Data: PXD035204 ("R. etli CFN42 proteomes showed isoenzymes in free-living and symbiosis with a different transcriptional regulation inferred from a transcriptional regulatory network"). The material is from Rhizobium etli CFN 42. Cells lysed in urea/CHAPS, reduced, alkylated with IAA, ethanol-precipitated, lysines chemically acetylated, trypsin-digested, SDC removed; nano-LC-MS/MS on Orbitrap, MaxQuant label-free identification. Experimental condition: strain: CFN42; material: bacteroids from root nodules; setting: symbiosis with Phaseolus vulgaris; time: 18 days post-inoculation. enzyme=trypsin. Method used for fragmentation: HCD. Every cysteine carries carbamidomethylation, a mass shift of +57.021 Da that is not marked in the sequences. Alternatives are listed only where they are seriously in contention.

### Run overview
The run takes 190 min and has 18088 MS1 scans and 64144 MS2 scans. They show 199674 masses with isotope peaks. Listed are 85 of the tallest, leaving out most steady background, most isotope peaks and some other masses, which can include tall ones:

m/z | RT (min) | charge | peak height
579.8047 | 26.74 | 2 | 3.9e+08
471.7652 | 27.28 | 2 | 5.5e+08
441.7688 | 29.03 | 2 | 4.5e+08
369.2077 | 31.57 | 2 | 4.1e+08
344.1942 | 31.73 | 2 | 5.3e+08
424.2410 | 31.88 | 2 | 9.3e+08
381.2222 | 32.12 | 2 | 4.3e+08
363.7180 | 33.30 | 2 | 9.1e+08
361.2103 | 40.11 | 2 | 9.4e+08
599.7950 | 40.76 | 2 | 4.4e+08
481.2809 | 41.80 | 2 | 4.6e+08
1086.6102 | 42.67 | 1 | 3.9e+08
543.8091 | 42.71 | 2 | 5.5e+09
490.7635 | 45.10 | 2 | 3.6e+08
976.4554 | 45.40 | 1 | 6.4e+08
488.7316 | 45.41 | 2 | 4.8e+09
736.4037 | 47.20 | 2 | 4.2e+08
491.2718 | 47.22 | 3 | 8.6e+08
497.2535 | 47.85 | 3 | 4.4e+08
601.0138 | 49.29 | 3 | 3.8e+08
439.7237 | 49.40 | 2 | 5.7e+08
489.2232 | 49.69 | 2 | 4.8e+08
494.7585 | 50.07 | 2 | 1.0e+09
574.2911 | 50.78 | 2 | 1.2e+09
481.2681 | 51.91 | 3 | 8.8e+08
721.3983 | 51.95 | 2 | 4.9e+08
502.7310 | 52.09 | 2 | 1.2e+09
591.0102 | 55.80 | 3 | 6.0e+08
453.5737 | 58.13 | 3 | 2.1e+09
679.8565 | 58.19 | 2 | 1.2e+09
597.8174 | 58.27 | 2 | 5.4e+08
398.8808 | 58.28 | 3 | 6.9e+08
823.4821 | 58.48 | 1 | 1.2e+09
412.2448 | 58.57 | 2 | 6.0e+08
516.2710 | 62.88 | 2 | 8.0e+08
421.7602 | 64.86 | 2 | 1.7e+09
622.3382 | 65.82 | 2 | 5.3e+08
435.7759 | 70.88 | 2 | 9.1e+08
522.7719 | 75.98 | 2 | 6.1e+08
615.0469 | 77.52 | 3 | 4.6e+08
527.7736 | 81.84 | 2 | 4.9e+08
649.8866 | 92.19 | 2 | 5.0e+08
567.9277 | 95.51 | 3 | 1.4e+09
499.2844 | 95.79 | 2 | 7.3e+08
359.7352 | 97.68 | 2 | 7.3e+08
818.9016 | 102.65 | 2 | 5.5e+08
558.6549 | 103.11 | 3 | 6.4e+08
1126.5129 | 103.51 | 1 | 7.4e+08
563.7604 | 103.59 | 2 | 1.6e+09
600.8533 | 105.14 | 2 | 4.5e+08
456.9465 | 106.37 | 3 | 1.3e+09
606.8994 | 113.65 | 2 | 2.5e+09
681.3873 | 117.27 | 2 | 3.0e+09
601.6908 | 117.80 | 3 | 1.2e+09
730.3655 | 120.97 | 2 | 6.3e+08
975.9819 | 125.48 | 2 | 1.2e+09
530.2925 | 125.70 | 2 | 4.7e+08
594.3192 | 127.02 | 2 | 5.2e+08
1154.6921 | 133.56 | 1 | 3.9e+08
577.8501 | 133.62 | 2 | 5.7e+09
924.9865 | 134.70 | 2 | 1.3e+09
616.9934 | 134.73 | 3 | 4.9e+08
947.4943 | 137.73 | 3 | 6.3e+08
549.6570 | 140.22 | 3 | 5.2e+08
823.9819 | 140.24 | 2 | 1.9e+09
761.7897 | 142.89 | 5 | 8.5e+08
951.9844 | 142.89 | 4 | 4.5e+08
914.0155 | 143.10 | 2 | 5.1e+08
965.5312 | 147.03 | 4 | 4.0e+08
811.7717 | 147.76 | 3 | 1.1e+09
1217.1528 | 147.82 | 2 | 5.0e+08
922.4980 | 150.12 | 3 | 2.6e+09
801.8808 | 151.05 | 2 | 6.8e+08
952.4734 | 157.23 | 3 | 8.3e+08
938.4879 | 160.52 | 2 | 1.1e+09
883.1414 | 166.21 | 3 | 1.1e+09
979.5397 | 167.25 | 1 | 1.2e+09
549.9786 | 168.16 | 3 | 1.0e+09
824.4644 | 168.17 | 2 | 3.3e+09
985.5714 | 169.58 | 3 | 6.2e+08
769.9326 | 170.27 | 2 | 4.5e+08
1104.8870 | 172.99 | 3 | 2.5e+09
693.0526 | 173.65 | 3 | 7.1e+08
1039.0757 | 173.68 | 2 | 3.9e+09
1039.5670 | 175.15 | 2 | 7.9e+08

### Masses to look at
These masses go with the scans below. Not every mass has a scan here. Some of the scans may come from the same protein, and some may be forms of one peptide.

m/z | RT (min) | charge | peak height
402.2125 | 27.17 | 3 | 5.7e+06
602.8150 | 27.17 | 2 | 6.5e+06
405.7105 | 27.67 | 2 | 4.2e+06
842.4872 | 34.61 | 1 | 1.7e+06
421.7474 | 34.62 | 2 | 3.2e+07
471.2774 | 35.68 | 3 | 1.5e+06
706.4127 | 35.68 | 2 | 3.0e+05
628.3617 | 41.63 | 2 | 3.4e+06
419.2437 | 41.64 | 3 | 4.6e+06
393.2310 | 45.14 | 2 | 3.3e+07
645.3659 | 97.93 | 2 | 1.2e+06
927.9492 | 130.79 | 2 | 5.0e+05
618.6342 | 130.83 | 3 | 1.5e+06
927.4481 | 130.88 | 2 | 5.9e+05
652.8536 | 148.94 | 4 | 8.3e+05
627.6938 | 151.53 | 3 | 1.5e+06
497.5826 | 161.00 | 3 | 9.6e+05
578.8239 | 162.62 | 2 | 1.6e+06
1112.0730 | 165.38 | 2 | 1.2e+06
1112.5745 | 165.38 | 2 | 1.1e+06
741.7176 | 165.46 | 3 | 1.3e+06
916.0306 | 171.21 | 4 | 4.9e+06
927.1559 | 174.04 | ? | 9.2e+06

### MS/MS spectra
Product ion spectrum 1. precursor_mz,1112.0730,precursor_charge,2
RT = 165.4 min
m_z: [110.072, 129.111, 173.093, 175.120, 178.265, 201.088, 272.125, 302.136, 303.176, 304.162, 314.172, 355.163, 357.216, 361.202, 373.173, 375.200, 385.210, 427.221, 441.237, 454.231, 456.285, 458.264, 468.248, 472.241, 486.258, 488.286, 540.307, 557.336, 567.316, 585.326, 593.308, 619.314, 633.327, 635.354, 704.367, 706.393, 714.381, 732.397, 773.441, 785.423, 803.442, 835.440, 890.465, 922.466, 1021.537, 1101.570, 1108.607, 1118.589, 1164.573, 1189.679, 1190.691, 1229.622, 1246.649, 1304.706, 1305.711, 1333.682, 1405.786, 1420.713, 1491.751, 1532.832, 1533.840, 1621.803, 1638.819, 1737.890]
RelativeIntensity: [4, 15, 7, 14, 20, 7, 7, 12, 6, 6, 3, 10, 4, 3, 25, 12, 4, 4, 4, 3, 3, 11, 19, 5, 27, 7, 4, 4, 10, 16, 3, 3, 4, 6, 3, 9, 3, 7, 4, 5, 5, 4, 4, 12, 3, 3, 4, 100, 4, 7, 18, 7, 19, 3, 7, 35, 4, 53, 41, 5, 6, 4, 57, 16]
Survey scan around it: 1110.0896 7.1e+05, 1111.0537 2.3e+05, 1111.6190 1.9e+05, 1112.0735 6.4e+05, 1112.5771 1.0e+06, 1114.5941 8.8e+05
Fragment assignments:
b2 173.093
y1 175.120
internal-AE 201.088
internal-AEA 272.125
b3 302.136
y2 304.162
internal-EAL 314.172
b4-H2O 355.163
b4 373.173
y3 375.200
internal-AEAL 385.210
a5 458.264
b5-H2O 468.248
b5 486.258
y4 488.286
b6-H2O 567.316
b6 585.326
y5 635.354
y6 706.393
b7-H2O 714.381
b7 732.397
b8-H2O 785.423
y7 835.440
b9 890.465
y8 922.466
y9 1021.537
y10-NH3 1101.570
y10 1118.589
y11-NH3 1229.622
y11 1246.649
y12 1333.682
y13 1420.713
y14 1491.751
y15-NH3 1621.803
y15 1638.819
y16 1737.890
Peptide candidates:
1. TAEALVFASSQPVSEAFLAER, 0.99

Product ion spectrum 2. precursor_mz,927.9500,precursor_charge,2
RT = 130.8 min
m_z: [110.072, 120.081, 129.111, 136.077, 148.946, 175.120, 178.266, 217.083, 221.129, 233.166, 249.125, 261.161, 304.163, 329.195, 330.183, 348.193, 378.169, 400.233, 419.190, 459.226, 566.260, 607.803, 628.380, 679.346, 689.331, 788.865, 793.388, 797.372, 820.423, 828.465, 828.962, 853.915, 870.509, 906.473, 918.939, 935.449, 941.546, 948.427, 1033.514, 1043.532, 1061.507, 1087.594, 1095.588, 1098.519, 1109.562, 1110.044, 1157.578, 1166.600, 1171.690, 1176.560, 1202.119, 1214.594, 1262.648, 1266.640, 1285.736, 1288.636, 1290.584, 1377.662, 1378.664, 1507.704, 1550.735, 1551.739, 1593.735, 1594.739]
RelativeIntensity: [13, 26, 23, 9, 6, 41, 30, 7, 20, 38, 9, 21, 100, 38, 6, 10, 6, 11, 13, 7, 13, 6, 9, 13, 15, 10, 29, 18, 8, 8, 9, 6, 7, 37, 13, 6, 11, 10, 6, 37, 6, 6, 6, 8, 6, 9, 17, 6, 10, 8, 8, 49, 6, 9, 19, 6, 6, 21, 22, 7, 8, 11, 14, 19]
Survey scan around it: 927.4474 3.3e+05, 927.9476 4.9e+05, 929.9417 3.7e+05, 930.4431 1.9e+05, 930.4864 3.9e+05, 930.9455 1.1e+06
Fragment assignments:
imm. H 110.072
imm. F 120.081
imm. Y 136.077
y1 175.120
internal-SE 217.083
a2 233.166
b2 261.161
y2 304.163
b3-H2O 330.183
b3 348.193
y3 419.190
b4-H2O 459.226
y4 566.260
y10(2+) 607.803
y5 679.346
y11(2+) 689.331
y13-NH3(2+) 788.865
y6 793.388
y13(2+) 797.372
y14(2+) 853.915
y7 906.473
parent-NH3(2+) 918.939
b8 948.427
a9 1033.514
y8 1043.532
b9 1061.507
y9 1157.578
y10 1214.594
b11 1288.636
y11 1377.662
y11+i 1378.664
b13 1550.735
b13+i 1551.739
y13 1593.735
y13+i 1594.739
Peptide candidates:
1. FLSEYGNHLNLFDER at M+1, 0.99

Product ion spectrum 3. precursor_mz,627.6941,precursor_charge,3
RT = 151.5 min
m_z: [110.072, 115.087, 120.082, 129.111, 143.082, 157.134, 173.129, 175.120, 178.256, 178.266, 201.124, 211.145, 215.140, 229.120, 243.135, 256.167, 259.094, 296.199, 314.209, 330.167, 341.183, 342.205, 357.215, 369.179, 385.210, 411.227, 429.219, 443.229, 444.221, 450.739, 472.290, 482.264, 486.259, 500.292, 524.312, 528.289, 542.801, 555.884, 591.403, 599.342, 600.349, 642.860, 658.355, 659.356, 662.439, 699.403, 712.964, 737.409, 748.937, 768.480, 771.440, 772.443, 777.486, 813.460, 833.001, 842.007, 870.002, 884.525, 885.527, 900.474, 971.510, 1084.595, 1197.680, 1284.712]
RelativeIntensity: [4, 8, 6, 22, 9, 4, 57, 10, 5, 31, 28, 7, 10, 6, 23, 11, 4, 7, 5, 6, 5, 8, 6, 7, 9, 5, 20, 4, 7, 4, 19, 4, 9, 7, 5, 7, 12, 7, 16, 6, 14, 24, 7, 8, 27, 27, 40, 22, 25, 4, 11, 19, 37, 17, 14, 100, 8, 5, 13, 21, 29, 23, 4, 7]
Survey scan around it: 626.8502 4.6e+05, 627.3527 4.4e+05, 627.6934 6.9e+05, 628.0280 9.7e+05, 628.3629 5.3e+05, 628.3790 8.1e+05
Fragment assignments:
imm. H 110.072
a2 115.087
b2 143.082
y1 175.120
b3 256.167
internal-LSI-H2O 296.199
internal-LSI 314.209
internal-LEV 342.205
a4 357.215
b4 385.210
y7(2+) 450.739
y4 472.290
y8(2+) 486.259
y9(2+) 542.801
y10(2+) 599.342
y5 600.349
y11(2+) 642.860
y12(2+) 699.403
y6 737.409
y13(2+) 748.937
y14(2+) 813.460
y15(2+) 870.002
y7 900.474
y8 971.510
y9 1084.595
y10 1197.680
y11 1284.712
Peptide candidates:
1. AALEVLSIIAYHQPVTR, 0.99

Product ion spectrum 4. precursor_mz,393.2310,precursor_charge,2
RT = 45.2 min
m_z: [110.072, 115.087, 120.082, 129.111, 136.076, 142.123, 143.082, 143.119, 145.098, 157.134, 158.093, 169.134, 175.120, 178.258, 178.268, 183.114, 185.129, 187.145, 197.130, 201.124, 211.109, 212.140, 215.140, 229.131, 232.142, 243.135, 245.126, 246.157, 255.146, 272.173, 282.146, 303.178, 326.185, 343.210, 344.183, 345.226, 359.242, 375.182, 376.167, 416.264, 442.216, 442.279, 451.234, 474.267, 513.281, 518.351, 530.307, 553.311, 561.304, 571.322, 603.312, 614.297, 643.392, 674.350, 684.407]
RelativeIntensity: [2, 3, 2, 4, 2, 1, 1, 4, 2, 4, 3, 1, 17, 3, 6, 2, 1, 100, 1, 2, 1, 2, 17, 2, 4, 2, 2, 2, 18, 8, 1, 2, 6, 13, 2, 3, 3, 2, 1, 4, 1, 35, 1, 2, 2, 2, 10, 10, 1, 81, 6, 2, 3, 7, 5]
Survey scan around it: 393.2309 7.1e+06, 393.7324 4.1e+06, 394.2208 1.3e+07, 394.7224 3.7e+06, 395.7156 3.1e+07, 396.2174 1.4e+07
Fragment assignments:
y1-NH3 158.093
y1 175.120
a2 187.145
b2-H2O 197.130
b2 215.140
internal-LE 243.135
y2-NH3 255.146
y2 272.173
y3-NH3 326.185
y3 343.210
b3 344.183
y4 442.279
y5-H2O 553.311
y5 571.322
y6 684.407
Peptide candidates:
1. TLEVAPR, 0.99

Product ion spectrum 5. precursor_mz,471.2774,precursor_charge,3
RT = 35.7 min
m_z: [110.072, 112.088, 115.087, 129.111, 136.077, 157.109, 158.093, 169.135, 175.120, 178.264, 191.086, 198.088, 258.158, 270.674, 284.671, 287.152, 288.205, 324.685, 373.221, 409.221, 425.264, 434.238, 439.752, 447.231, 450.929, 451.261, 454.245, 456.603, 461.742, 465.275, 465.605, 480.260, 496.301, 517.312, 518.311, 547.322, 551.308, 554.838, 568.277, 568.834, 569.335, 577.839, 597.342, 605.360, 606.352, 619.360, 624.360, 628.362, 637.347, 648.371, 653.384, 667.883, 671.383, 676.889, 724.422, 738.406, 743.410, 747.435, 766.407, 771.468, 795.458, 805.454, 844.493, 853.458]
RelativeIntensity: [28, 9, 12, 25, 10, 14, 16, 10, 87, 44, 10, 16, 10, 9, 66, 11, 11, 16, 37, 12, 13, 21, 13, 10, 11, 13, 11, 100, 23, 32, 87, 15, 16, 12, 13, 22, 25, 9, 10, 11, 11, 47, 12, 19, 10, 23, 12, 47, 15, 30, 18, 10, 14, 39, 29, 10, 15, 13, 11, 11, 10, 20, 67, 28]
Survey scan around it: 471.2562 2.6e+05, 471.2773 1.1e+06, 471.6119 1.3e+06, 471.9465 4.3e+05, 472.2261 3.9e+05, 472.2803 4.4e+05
Fragment assignments:
imm. R-NH3 112.088
y1-H2O 157.109
y1-NH3 158.093
y1 175.120
b2 258.158
b5(2+) 284.671
y4 434.238
parent-H2O(3+) 465.275
parent-NH3(3+) 465.605
b10(2+) 518.311
y5 547.322
b5-NH3 551.308
b11(2+) 568.834
internal-PVTLGT 569.335
y11(2+) 577.839
b12(2+) 619.360
y12(2+) 628.362
y6 648.371
y7 747.435
y8 844.493
Peptide candidates:
1. RTPGRPVTLGTTR, 0.99

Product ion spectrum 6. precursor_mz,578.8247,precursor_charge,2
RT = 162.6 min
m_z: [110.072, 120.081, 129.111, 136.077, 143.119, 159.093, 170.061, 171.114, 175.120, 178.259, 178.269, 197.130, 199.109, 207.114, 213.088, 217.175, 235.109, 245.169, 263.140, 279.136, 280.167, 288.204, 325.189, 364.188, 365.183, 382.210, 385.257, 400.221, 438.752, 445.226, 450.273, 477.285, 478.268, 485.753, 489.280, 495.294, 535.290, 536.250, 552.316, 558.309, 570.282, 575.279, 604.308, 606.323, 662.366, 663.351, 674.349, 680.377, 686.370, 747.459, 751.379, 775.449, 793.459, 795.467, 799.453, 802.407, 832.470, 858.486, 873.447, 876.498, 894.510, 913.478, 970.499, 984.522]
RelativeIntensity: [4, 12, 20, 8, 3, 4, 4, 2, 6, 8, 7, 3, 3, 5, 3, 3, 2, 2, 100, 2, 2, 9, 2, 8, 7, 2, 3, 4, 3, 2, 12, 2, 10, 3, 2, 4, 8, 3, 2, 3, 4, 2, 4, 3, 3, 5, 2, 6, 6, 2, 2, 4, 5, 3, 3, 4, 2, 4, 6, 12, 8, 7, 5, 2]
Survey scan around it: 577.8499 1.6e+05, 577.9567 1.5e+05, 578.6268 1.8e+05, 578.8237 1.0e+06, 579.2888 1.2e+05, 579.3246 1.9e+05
Fragment assignments: none
Peptide candidates: no confident match

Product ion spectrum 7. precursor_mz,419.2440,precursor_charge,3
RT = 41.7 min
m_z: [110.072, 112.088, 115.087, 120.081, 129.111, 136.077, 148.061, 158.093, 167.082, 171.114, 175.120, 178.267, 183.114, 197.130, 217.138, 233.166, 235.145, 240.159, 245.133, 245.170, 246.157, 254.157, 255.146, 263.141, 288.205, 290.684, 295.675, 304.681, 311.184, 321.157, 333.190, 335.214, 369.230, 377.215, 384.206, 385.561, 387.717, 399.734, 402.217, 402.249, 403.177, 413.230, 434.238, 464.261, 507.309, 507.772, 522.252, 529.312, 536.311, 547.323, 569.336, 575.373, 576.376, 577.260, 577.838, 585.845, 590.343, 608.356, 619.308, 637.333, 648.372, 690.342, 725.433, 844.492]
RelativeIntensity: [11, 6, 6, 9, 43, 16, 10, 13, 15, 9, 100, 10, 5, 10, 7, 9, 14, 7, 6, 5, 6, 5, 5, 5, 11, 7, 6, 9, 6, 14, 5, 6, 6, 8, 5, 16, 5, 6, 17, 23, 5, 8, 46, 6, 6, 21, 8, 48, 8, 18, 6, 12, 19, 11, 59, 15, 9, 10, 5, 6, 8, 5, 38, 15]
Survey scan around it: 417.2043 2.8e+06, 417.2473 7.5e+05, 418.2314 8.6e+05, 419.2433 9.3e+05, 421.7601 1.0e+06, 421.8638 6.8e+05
Relative to scan 5, the neutral mass is about 156.10 Da lighter. Shared peaks include scan 5's y1, y4, y5, y6, y8 and y11(2+).
Fragment assignments:
imm. R-NH3 112.088
y1-NH3 158.093
a2 171.114
y1 175.120
internal-PV 197.130
b5(2+) 255.146
b6-H2O(2+) 295.675
b6(2+) 304.681
internal-PGR 311.184
y3 377.215
y11(3+) 385.561
y4 434.238
internal-PGRPV 507.309
y10(2+) 529.312
y5 547.323
internal-PVTLGT 569.336
y11(2+) 577.838
b6-H2O 590.343
b6 608.356
y6 648.372
y8 844.492
Peptide candidates:
1. TPGRPVTLGTTR, 0.99

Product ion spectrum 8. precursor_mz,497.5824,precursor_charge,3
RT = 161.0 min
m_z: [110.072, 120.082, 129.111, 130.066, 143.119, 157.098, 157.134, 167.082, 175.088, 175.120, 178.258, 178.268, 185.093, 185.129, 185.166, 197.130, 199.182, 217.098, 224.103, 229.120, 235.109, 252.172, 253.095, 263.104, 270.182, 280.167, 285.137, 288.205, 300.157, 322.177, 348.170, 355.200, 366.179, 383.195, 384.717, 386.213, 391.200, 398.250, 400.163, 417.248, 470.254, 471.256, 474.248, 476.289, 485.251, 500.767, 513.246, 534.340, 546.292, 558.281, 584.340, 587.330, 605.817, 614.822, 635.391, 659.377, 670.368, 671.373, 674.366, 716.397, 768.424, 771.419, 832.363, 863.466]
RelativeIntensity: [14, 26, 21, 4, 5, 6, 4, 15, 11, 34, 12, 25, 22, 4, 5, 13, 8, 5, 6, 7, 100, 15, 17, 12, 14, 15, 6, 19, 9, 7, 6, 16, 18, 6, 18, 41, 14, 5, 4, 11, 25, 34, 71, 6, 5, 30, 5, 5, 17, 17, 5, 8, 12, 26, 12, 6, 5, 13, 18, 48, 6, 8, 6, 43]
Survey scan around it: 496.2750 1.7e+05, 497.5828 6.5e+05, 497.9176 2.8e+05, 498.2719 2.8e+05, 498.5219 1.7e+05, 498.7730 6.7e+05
Fragment assignments:
imm. H 110.072
imm. F 120.082
y1 175.120
internal-LD 229.120
a2 235.109
internal-DH 253.095
b2 263.104
internal-HF 285.137
y2 288.205
internal-GLE 300.157
internal-LDH 366.179
internal-DHF 400.163
y3 417.248
y8(2+) 500.767
internal-FLDH 513.246
y4 546.292
y9(2+) 558.281
y10-H2O(2+) 605.817
y10(2+) 614.822
y5 659.377
y6 716.397
b7 832.363
y7 863.466
Peptide candidates:
1. DFLDHFGLEELR, 0.99

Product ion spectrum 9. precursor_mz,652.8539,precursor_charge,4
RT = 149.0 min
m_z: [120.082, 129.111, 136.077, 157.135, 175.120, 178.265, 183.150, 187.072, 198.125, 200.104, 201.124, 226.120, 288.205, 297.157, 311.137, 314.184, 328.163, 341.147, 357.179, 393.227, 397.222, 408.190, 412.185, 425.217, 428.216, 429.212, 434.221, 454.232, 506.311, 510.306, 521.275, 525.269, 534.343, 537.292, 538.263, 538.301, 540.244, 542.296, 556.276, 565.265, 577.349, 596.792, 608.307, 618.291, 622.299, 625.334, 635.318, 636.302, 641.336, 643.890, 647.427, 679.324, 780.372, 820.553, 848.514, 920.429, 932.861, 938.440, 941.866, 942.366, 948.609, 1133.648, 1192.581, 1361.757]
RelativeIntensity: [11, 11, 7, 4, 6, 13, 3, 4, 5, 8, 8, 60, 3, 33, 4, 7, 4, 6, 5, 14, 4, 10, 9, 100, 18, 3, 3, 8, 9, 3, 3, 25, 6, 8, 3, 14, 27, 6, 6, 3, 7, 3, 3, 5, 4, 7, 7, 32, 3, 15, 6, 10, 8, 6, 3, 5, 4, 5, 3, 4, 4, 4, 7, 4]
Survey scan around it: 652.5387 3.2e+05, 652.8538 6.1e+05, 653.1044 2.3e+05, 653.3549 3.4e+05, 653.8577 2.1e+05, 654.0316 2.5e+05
Fragment assignments: none
Peptide candidates: none found

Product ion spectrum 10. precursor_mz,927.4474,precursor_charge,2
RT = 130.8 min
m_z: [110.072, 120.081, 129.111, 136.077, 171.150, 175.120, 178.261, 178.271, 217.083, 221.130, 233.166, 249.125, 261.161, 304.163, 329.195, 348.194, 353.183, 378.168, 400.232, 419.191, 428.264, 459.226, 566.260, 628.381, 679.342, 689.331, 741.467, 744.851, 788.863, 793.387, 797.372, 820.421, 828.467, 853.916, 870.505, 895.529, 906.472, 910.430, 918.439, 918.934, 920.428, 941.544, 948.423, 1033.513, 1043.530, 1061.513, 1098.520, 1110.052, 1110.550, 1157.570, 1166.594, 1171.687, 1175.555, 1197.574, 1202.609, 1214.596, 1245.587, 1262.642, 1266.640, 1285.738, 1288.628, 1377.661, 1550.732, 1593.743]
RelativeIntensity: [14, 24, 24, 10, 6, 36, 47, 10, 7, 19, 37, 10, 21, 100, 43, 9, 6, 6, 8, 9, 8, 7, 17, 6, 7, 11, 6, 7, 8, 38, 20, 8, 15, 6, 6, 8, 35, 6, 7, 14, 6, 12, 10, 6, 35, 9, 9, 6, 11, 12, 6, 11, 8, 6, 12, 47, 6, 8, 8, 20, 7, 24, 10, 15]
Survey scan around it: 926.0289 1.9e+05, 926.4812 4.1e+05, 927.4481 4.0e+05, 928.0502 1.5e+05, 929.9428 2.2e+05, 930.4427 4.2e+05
Fragment assignments:
imm. H 110.072
imm. F 120.081
imm. Y 136.077
y1 175.120
internal-SE 217.083
a2 233.166
b2 261.161
y2 304.163
b3 348.194
y3 419.191
b4-H2O 459.226
y4 566.260
y5 679.342
y11(2+) 689.331
y12-H2O(2+) 744.851
y13-NH3(2+) 788.863
y6 793.387
y13(2+) 797.372
y14(2+) 853.916
y7 906.472
parent-H2O(2+) 918.439
parent-NH3(2+) 918.934
a8 920.428
b8 948.423
a9 1033.513
y8 1043.530
b9 1061.513
y9 1157.570
b10 1175.555
y10-NH3 1197.574
y10 1214.596
b11 1288.628
y11 1377.661
b13 1550.732
y13 1593.743
Peptide candidates:
1. FLSEYGNHLNLFDER, 0.99

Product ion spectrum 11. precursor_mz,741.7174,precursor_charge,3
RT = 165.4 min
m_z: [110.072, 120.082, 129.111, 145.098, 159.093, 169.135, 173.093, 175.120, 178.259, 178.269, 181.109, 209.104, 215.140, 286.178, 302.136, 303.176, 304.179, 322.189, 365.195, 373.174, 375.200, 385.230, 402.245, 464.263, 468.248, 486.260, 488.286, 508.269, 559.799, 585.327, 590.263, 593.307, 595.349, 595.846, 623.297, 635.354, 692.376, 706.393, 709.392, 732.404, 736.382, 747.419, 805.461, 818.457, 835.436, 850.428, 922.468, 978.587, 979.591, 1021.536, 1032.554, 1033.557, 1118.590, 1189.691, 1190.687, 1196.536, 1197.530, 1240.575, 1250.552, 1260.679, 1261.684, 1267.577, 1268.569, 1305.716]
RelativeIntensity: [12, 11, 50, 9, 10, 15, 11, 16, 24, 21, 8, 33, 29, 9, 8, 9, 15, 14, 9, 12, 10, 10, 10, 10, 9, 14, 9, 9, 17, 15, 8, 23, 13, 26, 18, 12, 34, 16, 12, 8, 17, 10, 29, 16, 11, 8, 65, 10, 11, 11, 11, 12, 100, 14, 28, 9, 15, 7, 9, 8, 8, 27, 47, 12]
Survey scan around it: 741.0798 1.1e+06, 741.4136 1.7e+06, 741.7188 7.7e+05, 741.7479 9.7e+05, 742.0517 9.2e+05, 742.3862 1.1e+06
Same neutral mass as scan 1, in a different charge state and at about the same time. Recurring here: that scan's y3, y4, y5, y6, y7, y8, y9 and y10.
Fragment assignments:
imm. F 120.082
a2 145.098
b2 173.093
y1 175.120
b3 302.136
b4 373.174
y3 375.200
b5-H2O 468.248
b5 486.260
y4 488.286
y10(2+) 559.799
b6 585.327
y5 635.354
y6 706.393
y7 835.436
y8 922.468
y9 1021.536
y10 1118.590
Peptide candidates:
1. TAEALVFASSQPVSEAFLAER, 0.99

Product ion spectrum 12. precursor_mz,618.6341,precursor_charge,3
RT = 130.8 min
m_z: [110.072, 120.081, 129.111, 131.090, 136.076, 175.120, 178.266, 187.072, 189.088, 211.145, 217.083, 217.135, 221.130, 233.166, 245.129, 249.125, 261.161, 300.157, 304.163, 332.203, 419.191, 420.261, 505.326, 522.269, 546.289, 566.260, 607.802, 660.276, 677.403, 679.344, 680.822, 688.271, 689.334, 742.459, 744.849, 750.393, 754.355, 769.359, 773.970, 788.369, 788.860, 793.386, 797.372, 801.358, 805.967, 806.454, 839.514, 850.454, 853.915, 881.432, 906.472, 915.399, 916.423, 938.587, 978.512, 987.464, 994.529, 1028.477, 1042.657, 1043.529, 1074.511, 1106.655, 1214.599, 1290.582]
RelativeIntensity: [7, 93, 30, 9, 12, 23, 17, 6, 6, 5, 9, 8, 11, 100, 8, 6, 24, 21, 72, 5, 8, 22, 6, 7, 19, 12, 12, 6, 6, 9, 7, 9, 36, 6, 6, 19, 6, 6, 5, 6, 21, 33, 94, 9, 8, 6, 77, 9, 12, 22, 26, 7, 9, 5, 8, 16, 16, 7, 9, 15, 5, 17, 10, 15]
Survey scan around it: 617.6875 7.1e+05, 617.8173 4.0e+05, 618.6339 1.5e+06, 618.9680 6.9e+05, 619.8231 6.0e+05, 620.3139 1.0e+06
The same neutral mass as scan 10, in a different charge state and at about the same time. The peaks in common include scan 10's y5, y6, y7, y8, y10, y11(2+), y13(2+) and y14(2+).
Fragment assignments:
imm. H 110.072
imm. F 120.081
imm. Y 136.076
y1 175.120
internal-SE-CO 189.088
internal-SE 217.083
a2 233.166
b2 261.161
y2 304.163
y3 419.191
y8(2+) 522.269
y4 566.260
y10(2+) 607.802
y5 679.344
y11-NH3(2+) 680.822
y11(2+) 689.334
y12-H2O(2+) 744.849
y13-H2O(2+) 788.369
y13-NH3(2+) 788.860
y6 793.386
y13(2+) 797.372
y14(2+) 853.915
y7 906.472
y8 1043.529
y10 1214.599
Peptide candidates:
1. FLSEYGNHLNLFDER, 0.99

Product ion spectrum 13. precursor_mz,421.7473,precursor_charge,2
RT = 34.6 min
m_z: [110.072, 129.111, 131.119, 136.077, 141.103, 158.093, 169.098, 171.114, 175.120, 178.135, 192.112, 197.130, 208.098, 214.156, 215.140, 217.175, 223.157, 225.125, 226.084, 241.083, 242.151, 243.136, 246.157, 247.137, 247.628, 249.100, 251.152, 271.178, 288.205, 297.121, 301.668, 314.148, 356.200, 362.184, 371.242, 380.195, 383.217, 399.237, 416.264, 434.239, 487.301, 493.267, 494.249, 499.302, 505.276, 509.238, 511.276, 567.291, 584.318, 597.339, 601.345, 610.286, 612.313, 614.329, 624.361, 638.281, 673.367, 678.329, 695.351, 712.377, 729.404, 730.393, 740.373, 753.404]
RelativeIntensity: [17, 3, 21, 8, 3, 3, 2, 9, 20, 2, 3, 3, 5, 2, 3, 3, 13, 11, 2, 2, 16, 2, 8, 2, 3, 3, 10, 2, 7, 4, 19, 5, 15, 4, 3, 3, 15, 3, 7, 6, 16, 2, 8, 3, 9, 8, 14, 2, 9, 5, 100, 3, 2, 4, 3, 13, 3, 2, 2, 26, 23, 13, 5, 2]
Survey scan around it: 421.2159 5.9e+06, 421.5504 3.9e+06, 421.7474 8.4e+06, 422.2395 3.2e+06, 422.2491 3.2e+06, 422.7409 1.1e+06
Fragment assignments:
y1-NH3 158.093
y1 175.120
a2 214.156
b2-NH3 225.125
b2 242.151
y2-NH3 271.178
y2 288.205
internal-QNA 314.148
y3-NH3 399.237
y3 416.264
y4 487.301
y5-NH3 584.318
y5 601.345
y6-NH3 712.377
y6 729.404
Peptide candidates:
1. LQNAQLR, 0.99
Looks chimeric with: HIEEEIQHAR, charge 3, m/z 421.22; its peaks: y2 246.157, b2 251.152, b3 380.195, y3 383.217, b4 509.238, y4 511.276, y5 624.361, b5 638.281, y6 753.404

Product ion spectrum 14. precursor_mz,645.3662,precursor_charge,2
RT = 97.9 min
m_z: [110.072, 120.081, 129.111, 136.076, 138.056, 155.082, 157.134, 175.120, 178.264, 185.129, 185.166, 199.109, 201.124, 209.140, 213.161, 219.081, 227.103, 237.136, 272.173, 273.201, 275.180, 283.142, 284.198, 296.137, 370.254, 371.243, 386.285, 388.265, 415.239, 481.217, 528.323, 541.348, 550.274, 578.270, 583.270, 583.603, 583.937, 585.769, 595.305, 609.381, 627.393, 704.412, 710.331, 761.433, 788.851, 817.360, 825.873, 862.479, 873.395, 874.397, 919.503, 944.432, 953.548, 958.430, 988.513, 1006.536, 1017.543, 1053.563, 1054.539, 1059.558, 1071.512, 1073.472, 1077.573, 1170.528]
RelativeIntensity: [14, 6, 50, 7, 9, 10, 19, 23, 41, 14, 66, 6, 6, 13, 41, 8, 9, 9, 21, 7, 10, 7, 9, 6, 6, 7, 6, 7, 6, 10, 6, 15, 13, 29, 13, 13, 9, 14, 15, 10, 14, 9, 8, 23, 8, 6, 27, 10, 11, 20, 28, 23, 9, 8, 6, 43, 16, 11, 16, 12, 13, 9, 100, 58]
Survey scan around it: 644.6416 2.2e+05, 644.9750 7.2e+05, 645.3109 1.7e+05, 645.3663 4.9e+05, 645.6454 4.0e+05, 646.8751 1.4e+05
Fragment assignments:
imm. Y 136.076
y1 175.120
a2 185.166
b2 213.161
y2 272.173
b3 284.198
y3 371.243
y5 541.348
y6 704.412
y7 761.433
y8 862.479
y10 1006.536
y11-H2O 1059.558
y11 1077.573
Peptide candidates:
1. LVASGTGYGLVPR, 0.99

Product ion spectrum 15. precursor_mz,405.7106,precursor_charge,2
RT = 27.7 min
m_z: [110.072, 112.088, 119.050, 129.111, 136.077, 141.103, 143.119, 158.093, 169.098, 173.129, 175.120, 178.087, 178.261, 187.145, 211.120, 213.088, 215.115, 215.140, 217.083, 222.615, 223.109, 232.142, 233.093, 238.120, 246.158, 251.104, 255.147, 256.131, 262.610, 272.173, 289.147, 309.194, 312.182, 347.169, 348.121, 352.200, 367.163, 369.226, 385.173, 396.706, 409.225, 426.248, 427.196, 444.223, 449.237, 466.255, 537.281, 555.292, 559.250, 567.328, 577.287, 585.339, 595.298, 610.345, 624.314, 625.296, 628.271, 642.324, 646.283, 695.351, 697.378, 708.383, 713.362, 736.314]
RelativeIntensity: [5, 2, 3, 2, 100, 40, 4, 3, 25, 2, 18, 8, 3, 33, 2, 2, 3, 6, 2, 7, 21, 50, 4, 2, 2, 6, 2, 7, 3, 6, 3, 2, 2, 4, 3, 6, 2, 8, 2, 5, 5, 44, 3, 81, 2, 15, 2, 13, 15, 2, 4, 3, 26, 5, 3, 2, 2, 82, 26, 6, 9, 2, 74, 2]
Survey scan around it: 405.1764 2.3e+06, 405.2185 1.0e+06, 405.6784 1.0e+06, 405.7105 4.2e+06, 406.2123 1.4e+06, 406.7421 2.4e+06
Fragment assignments:
imm. R-NH3 112.088
a2 141.103
y1-NH3 158.093
b2 169.098
y1 175.120
internal-SE 217.083
b3-H2O 238.120
y2-NH3 255.147
b3 256.131
y2 272.173
y3-NH3 352.200
b4-H2O 367.163
y3 369.226
b4 385.173
parent-H2O(2+) 396.706
y4-NH3 409.225
y4 426.248
y5-H2O 537.281
y5 555.292
y6-H2O 624.314
y6-NH3 625.296
y6 642.324
y7-H2O 695.351
y7 713.362
Peptide candidates:
1. PASEGPPR, 0.99

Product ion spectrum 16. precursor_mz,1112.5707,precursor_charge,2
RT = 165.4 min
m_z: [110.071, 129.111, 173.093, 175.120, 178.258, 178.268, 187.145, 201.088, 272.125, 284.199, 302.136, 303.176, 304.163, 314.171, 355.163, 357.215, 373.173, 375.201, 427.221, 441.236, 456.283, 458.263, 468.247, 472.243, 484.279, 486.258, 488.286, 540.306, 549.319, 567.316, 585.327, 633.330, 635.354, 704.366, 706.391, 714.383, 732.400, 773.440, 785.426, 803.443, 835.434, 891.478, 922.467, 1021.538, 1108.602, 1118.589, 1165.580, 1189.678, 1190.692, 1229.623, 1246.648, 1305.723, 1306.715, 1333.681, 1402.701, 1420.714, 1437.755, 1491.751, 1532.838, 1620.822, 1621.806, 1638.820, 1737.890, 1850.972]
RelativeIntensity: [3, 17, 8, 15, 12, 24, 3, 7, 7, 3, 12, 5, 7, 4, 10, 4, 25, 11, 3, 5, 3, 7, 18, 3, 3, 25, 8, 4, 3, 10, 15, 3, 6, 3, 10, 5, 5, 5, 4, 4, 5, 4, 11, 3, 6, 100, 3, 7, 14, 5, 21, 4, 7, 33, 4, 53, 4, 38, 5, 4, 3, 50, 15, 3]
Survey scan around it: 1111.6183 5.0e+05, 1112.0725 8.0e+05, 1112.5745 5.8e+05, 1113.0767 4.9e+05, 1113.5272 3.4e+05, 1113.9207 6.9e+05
Fragment assignments:
b2 173.093
y1 175.120
internal-AE 201.088
internal-AEA 272.125
internal-ALV 284.199
b3 302.136
y2 304.163
internal-EAL 314.171
b4-H2O 355.163
b4 373.173
y3 375.201
a5 458.263
b5-H2O 468.247
b5 486.258
y4 488.286
b6-H2O 567.316
b6 585.327
y5 635.354
y6 706.391
b7-H2O 714.383
b7 732.400
b8-H2O 785.426
y7 835.434
y8 922.467
y9 1021.538
y10 1118.589
y11-NH3 1229.623
y11 1246.648
y12 1333.681
y13-H2O 1402.701
y13 1420.714
y14 1491.751
y15-H2O 1620.822
y15-NH3 1621.806
y15 1638.820
y16 1737.890
y17 1850.972
Peptide candidates:
1. TAEALVFASSQPVSEAFLAER at M+1, 0.99

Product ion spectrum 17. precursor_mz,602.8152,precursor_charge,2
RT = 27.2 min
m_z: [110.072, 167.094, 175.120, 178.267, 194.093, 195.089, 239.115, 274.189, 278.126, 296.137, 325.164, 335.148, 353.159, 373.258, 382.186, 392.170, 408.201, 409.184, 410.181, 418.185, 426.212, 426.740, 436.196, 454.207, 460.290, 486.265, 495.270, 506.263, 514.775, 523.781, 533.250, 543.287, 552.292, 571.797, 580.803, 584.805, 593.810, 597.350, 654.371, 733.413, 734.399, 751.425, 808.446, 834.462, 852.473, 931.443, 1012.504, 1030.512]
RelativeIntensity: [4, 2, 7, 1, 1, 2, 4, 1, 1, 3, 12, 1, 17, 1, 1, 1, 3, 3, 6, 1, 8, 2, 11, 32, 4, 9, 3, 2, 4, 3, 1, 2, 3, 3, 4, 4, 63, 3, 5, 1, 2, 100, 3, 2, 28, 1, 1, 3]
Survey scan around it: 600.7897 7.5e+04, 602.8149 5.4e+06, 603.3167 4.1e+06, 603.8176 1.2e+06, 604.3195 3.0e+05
Fragment assignments:
imm. H 110.072
internal-GH-CO 167.094
y1 175.120
internal-GH 195.089
internal-HT 239.115
y2 274.189
internal-GHT-H2O 278.126
internal-GHT 296.137
a4 325.164
b4-H2O 335.148
b4 353.159
y3 373.258
a5 426.212
y8(2+) 426.740
b5-H2O 436.196
b5 454.207
y4 460.290
y9-H2O(2+) 486.265
y9(2+) 495.270
y10-H2O(2+) 514.775
y10(2+) 523.781
b6-H2O 533.250
y11-H2O(2+) 543.287
y11(2+) 552.292
parent-H2O(2+) 593.810
y5 597.350
y6 654.371
y7-H2O 733.413
y7-NH3 734.399
y7 751.425
y8-H2O 834.462
y8 852.473
b10 931.443
b11-H2O 1012.504
b11 1030.512
Peptide candidates:
1. TGGHTPGHSVVR, 0.99

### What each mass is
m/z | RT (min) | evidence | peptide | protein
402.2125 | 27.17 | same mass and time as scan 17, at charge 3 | TGGHTPGHSVVR | Beta-lactamase family protein (Q2KCP6)
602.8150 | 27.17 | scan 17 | TGGHTPGHSVVR | Beta-lactamase family protein (Q2KCP6)
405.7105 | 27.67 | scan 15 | PASEGPPR | Uncharacterized protein (Q8KLE9)
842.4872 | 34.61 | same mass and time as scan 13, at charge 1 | LQNAQLR | Uncharacterized protein (Q8KLE9)
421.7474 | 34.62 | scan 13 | LQNAQLR | Uncharacterized protein (Q8KLE9)
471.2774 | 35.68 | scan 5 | RTPGRPVTLGTTR | Chromosome segregation/condensation ScpB-like protein (A0AAN1EJM1)
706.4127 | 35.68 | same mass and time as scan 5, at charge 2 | RTPGRPVTLGTTR | Chromosome segregation/condensation ScpB-like protein (A0AAN1EJM1)
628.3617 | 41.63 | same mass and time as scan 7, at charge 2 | TPGRPVTLGTTR | Chromosome segregation/condensation ScpB-like protein (A0AAN1EJM1)
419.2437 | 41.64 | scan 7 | TPGRPVTLGTTR | Chromosome segregation/condensation ScpB-like protein (A0AAN1EJM1)
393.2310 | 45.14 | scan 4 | TLEVAPR | Uncharacterized protein (Q8KLE9)
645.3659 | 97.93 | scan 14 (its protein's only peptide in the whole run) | LVASGTGYGLVPR | HTH-type transcriptional regulator TtuA (Q2K7G0) (rests on one peptide)
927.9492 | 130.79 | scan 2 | FLSEYGNHLNLFDER at M+1 | Beta-lactamase family protein (Q2KCP6)
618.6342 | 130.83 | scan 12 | FLSEYGNHLNLFDER | Beta-lactamase family protein (Q2KCP6)
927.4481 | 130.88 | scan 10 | FLSEYGNHLNLFDER | Beta-lactamase family protein (Q2KCP6)
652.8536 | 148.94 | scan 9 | unknown | -
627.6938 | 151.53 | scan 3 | AALEVLSIIAYHQPVTR | Chromosome segregation/condensation ScpB-like protein (A0AAN1EJM1)
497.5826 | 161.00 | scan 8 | DFLDHFGLEELR | Chromosome segregation/condensation ScpB-like protein (A0AAN1EJM1)
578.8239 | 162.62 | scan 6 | unknown | -
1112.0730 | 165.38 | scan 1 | TAEALVFASSQPVSEAFLAER | Chromosome segregation/condensation ScpB-like protein (A0AAN1EJM1)
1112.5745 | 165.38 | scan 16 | TAEALVFASSQPVSEAFLAER at M+1 | Chromosome segregation/condensation ScpB-like protein (A0AAN1EJM1)
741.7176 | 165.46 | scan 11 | TAEALVFASSQPVSEAFLAER | Chromosome segregation/condensation ScpB-like protein (A0AAN1EJM1)
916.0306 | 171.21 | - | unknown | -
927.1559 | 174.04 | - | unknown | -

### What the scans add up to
- Scans 1, 3, 5, 7, 8, 11 and 16: 5 peptides of Chromosome segregation/condensation ScpB-like protein (NXC12_CH01908, A0AAN1EJM1). These scans cover residues 26-46, 103-119 and 151-175 of its 234 residues.
- Scans 2, 10, 12 and 17: 2 peptides of Beta-lactamase family protein (RHE_CH00572, Q2KCP6). These scans cover residues 192-206 and 218-229 of its 312 residues.
- Scans 4, 13 and 15: 3 peptides of Uncharacterized protein (RHE_PD00264, Q8KLE9). These scans cover residues 53-60, 120-126 and 165-171 of its 179 residues.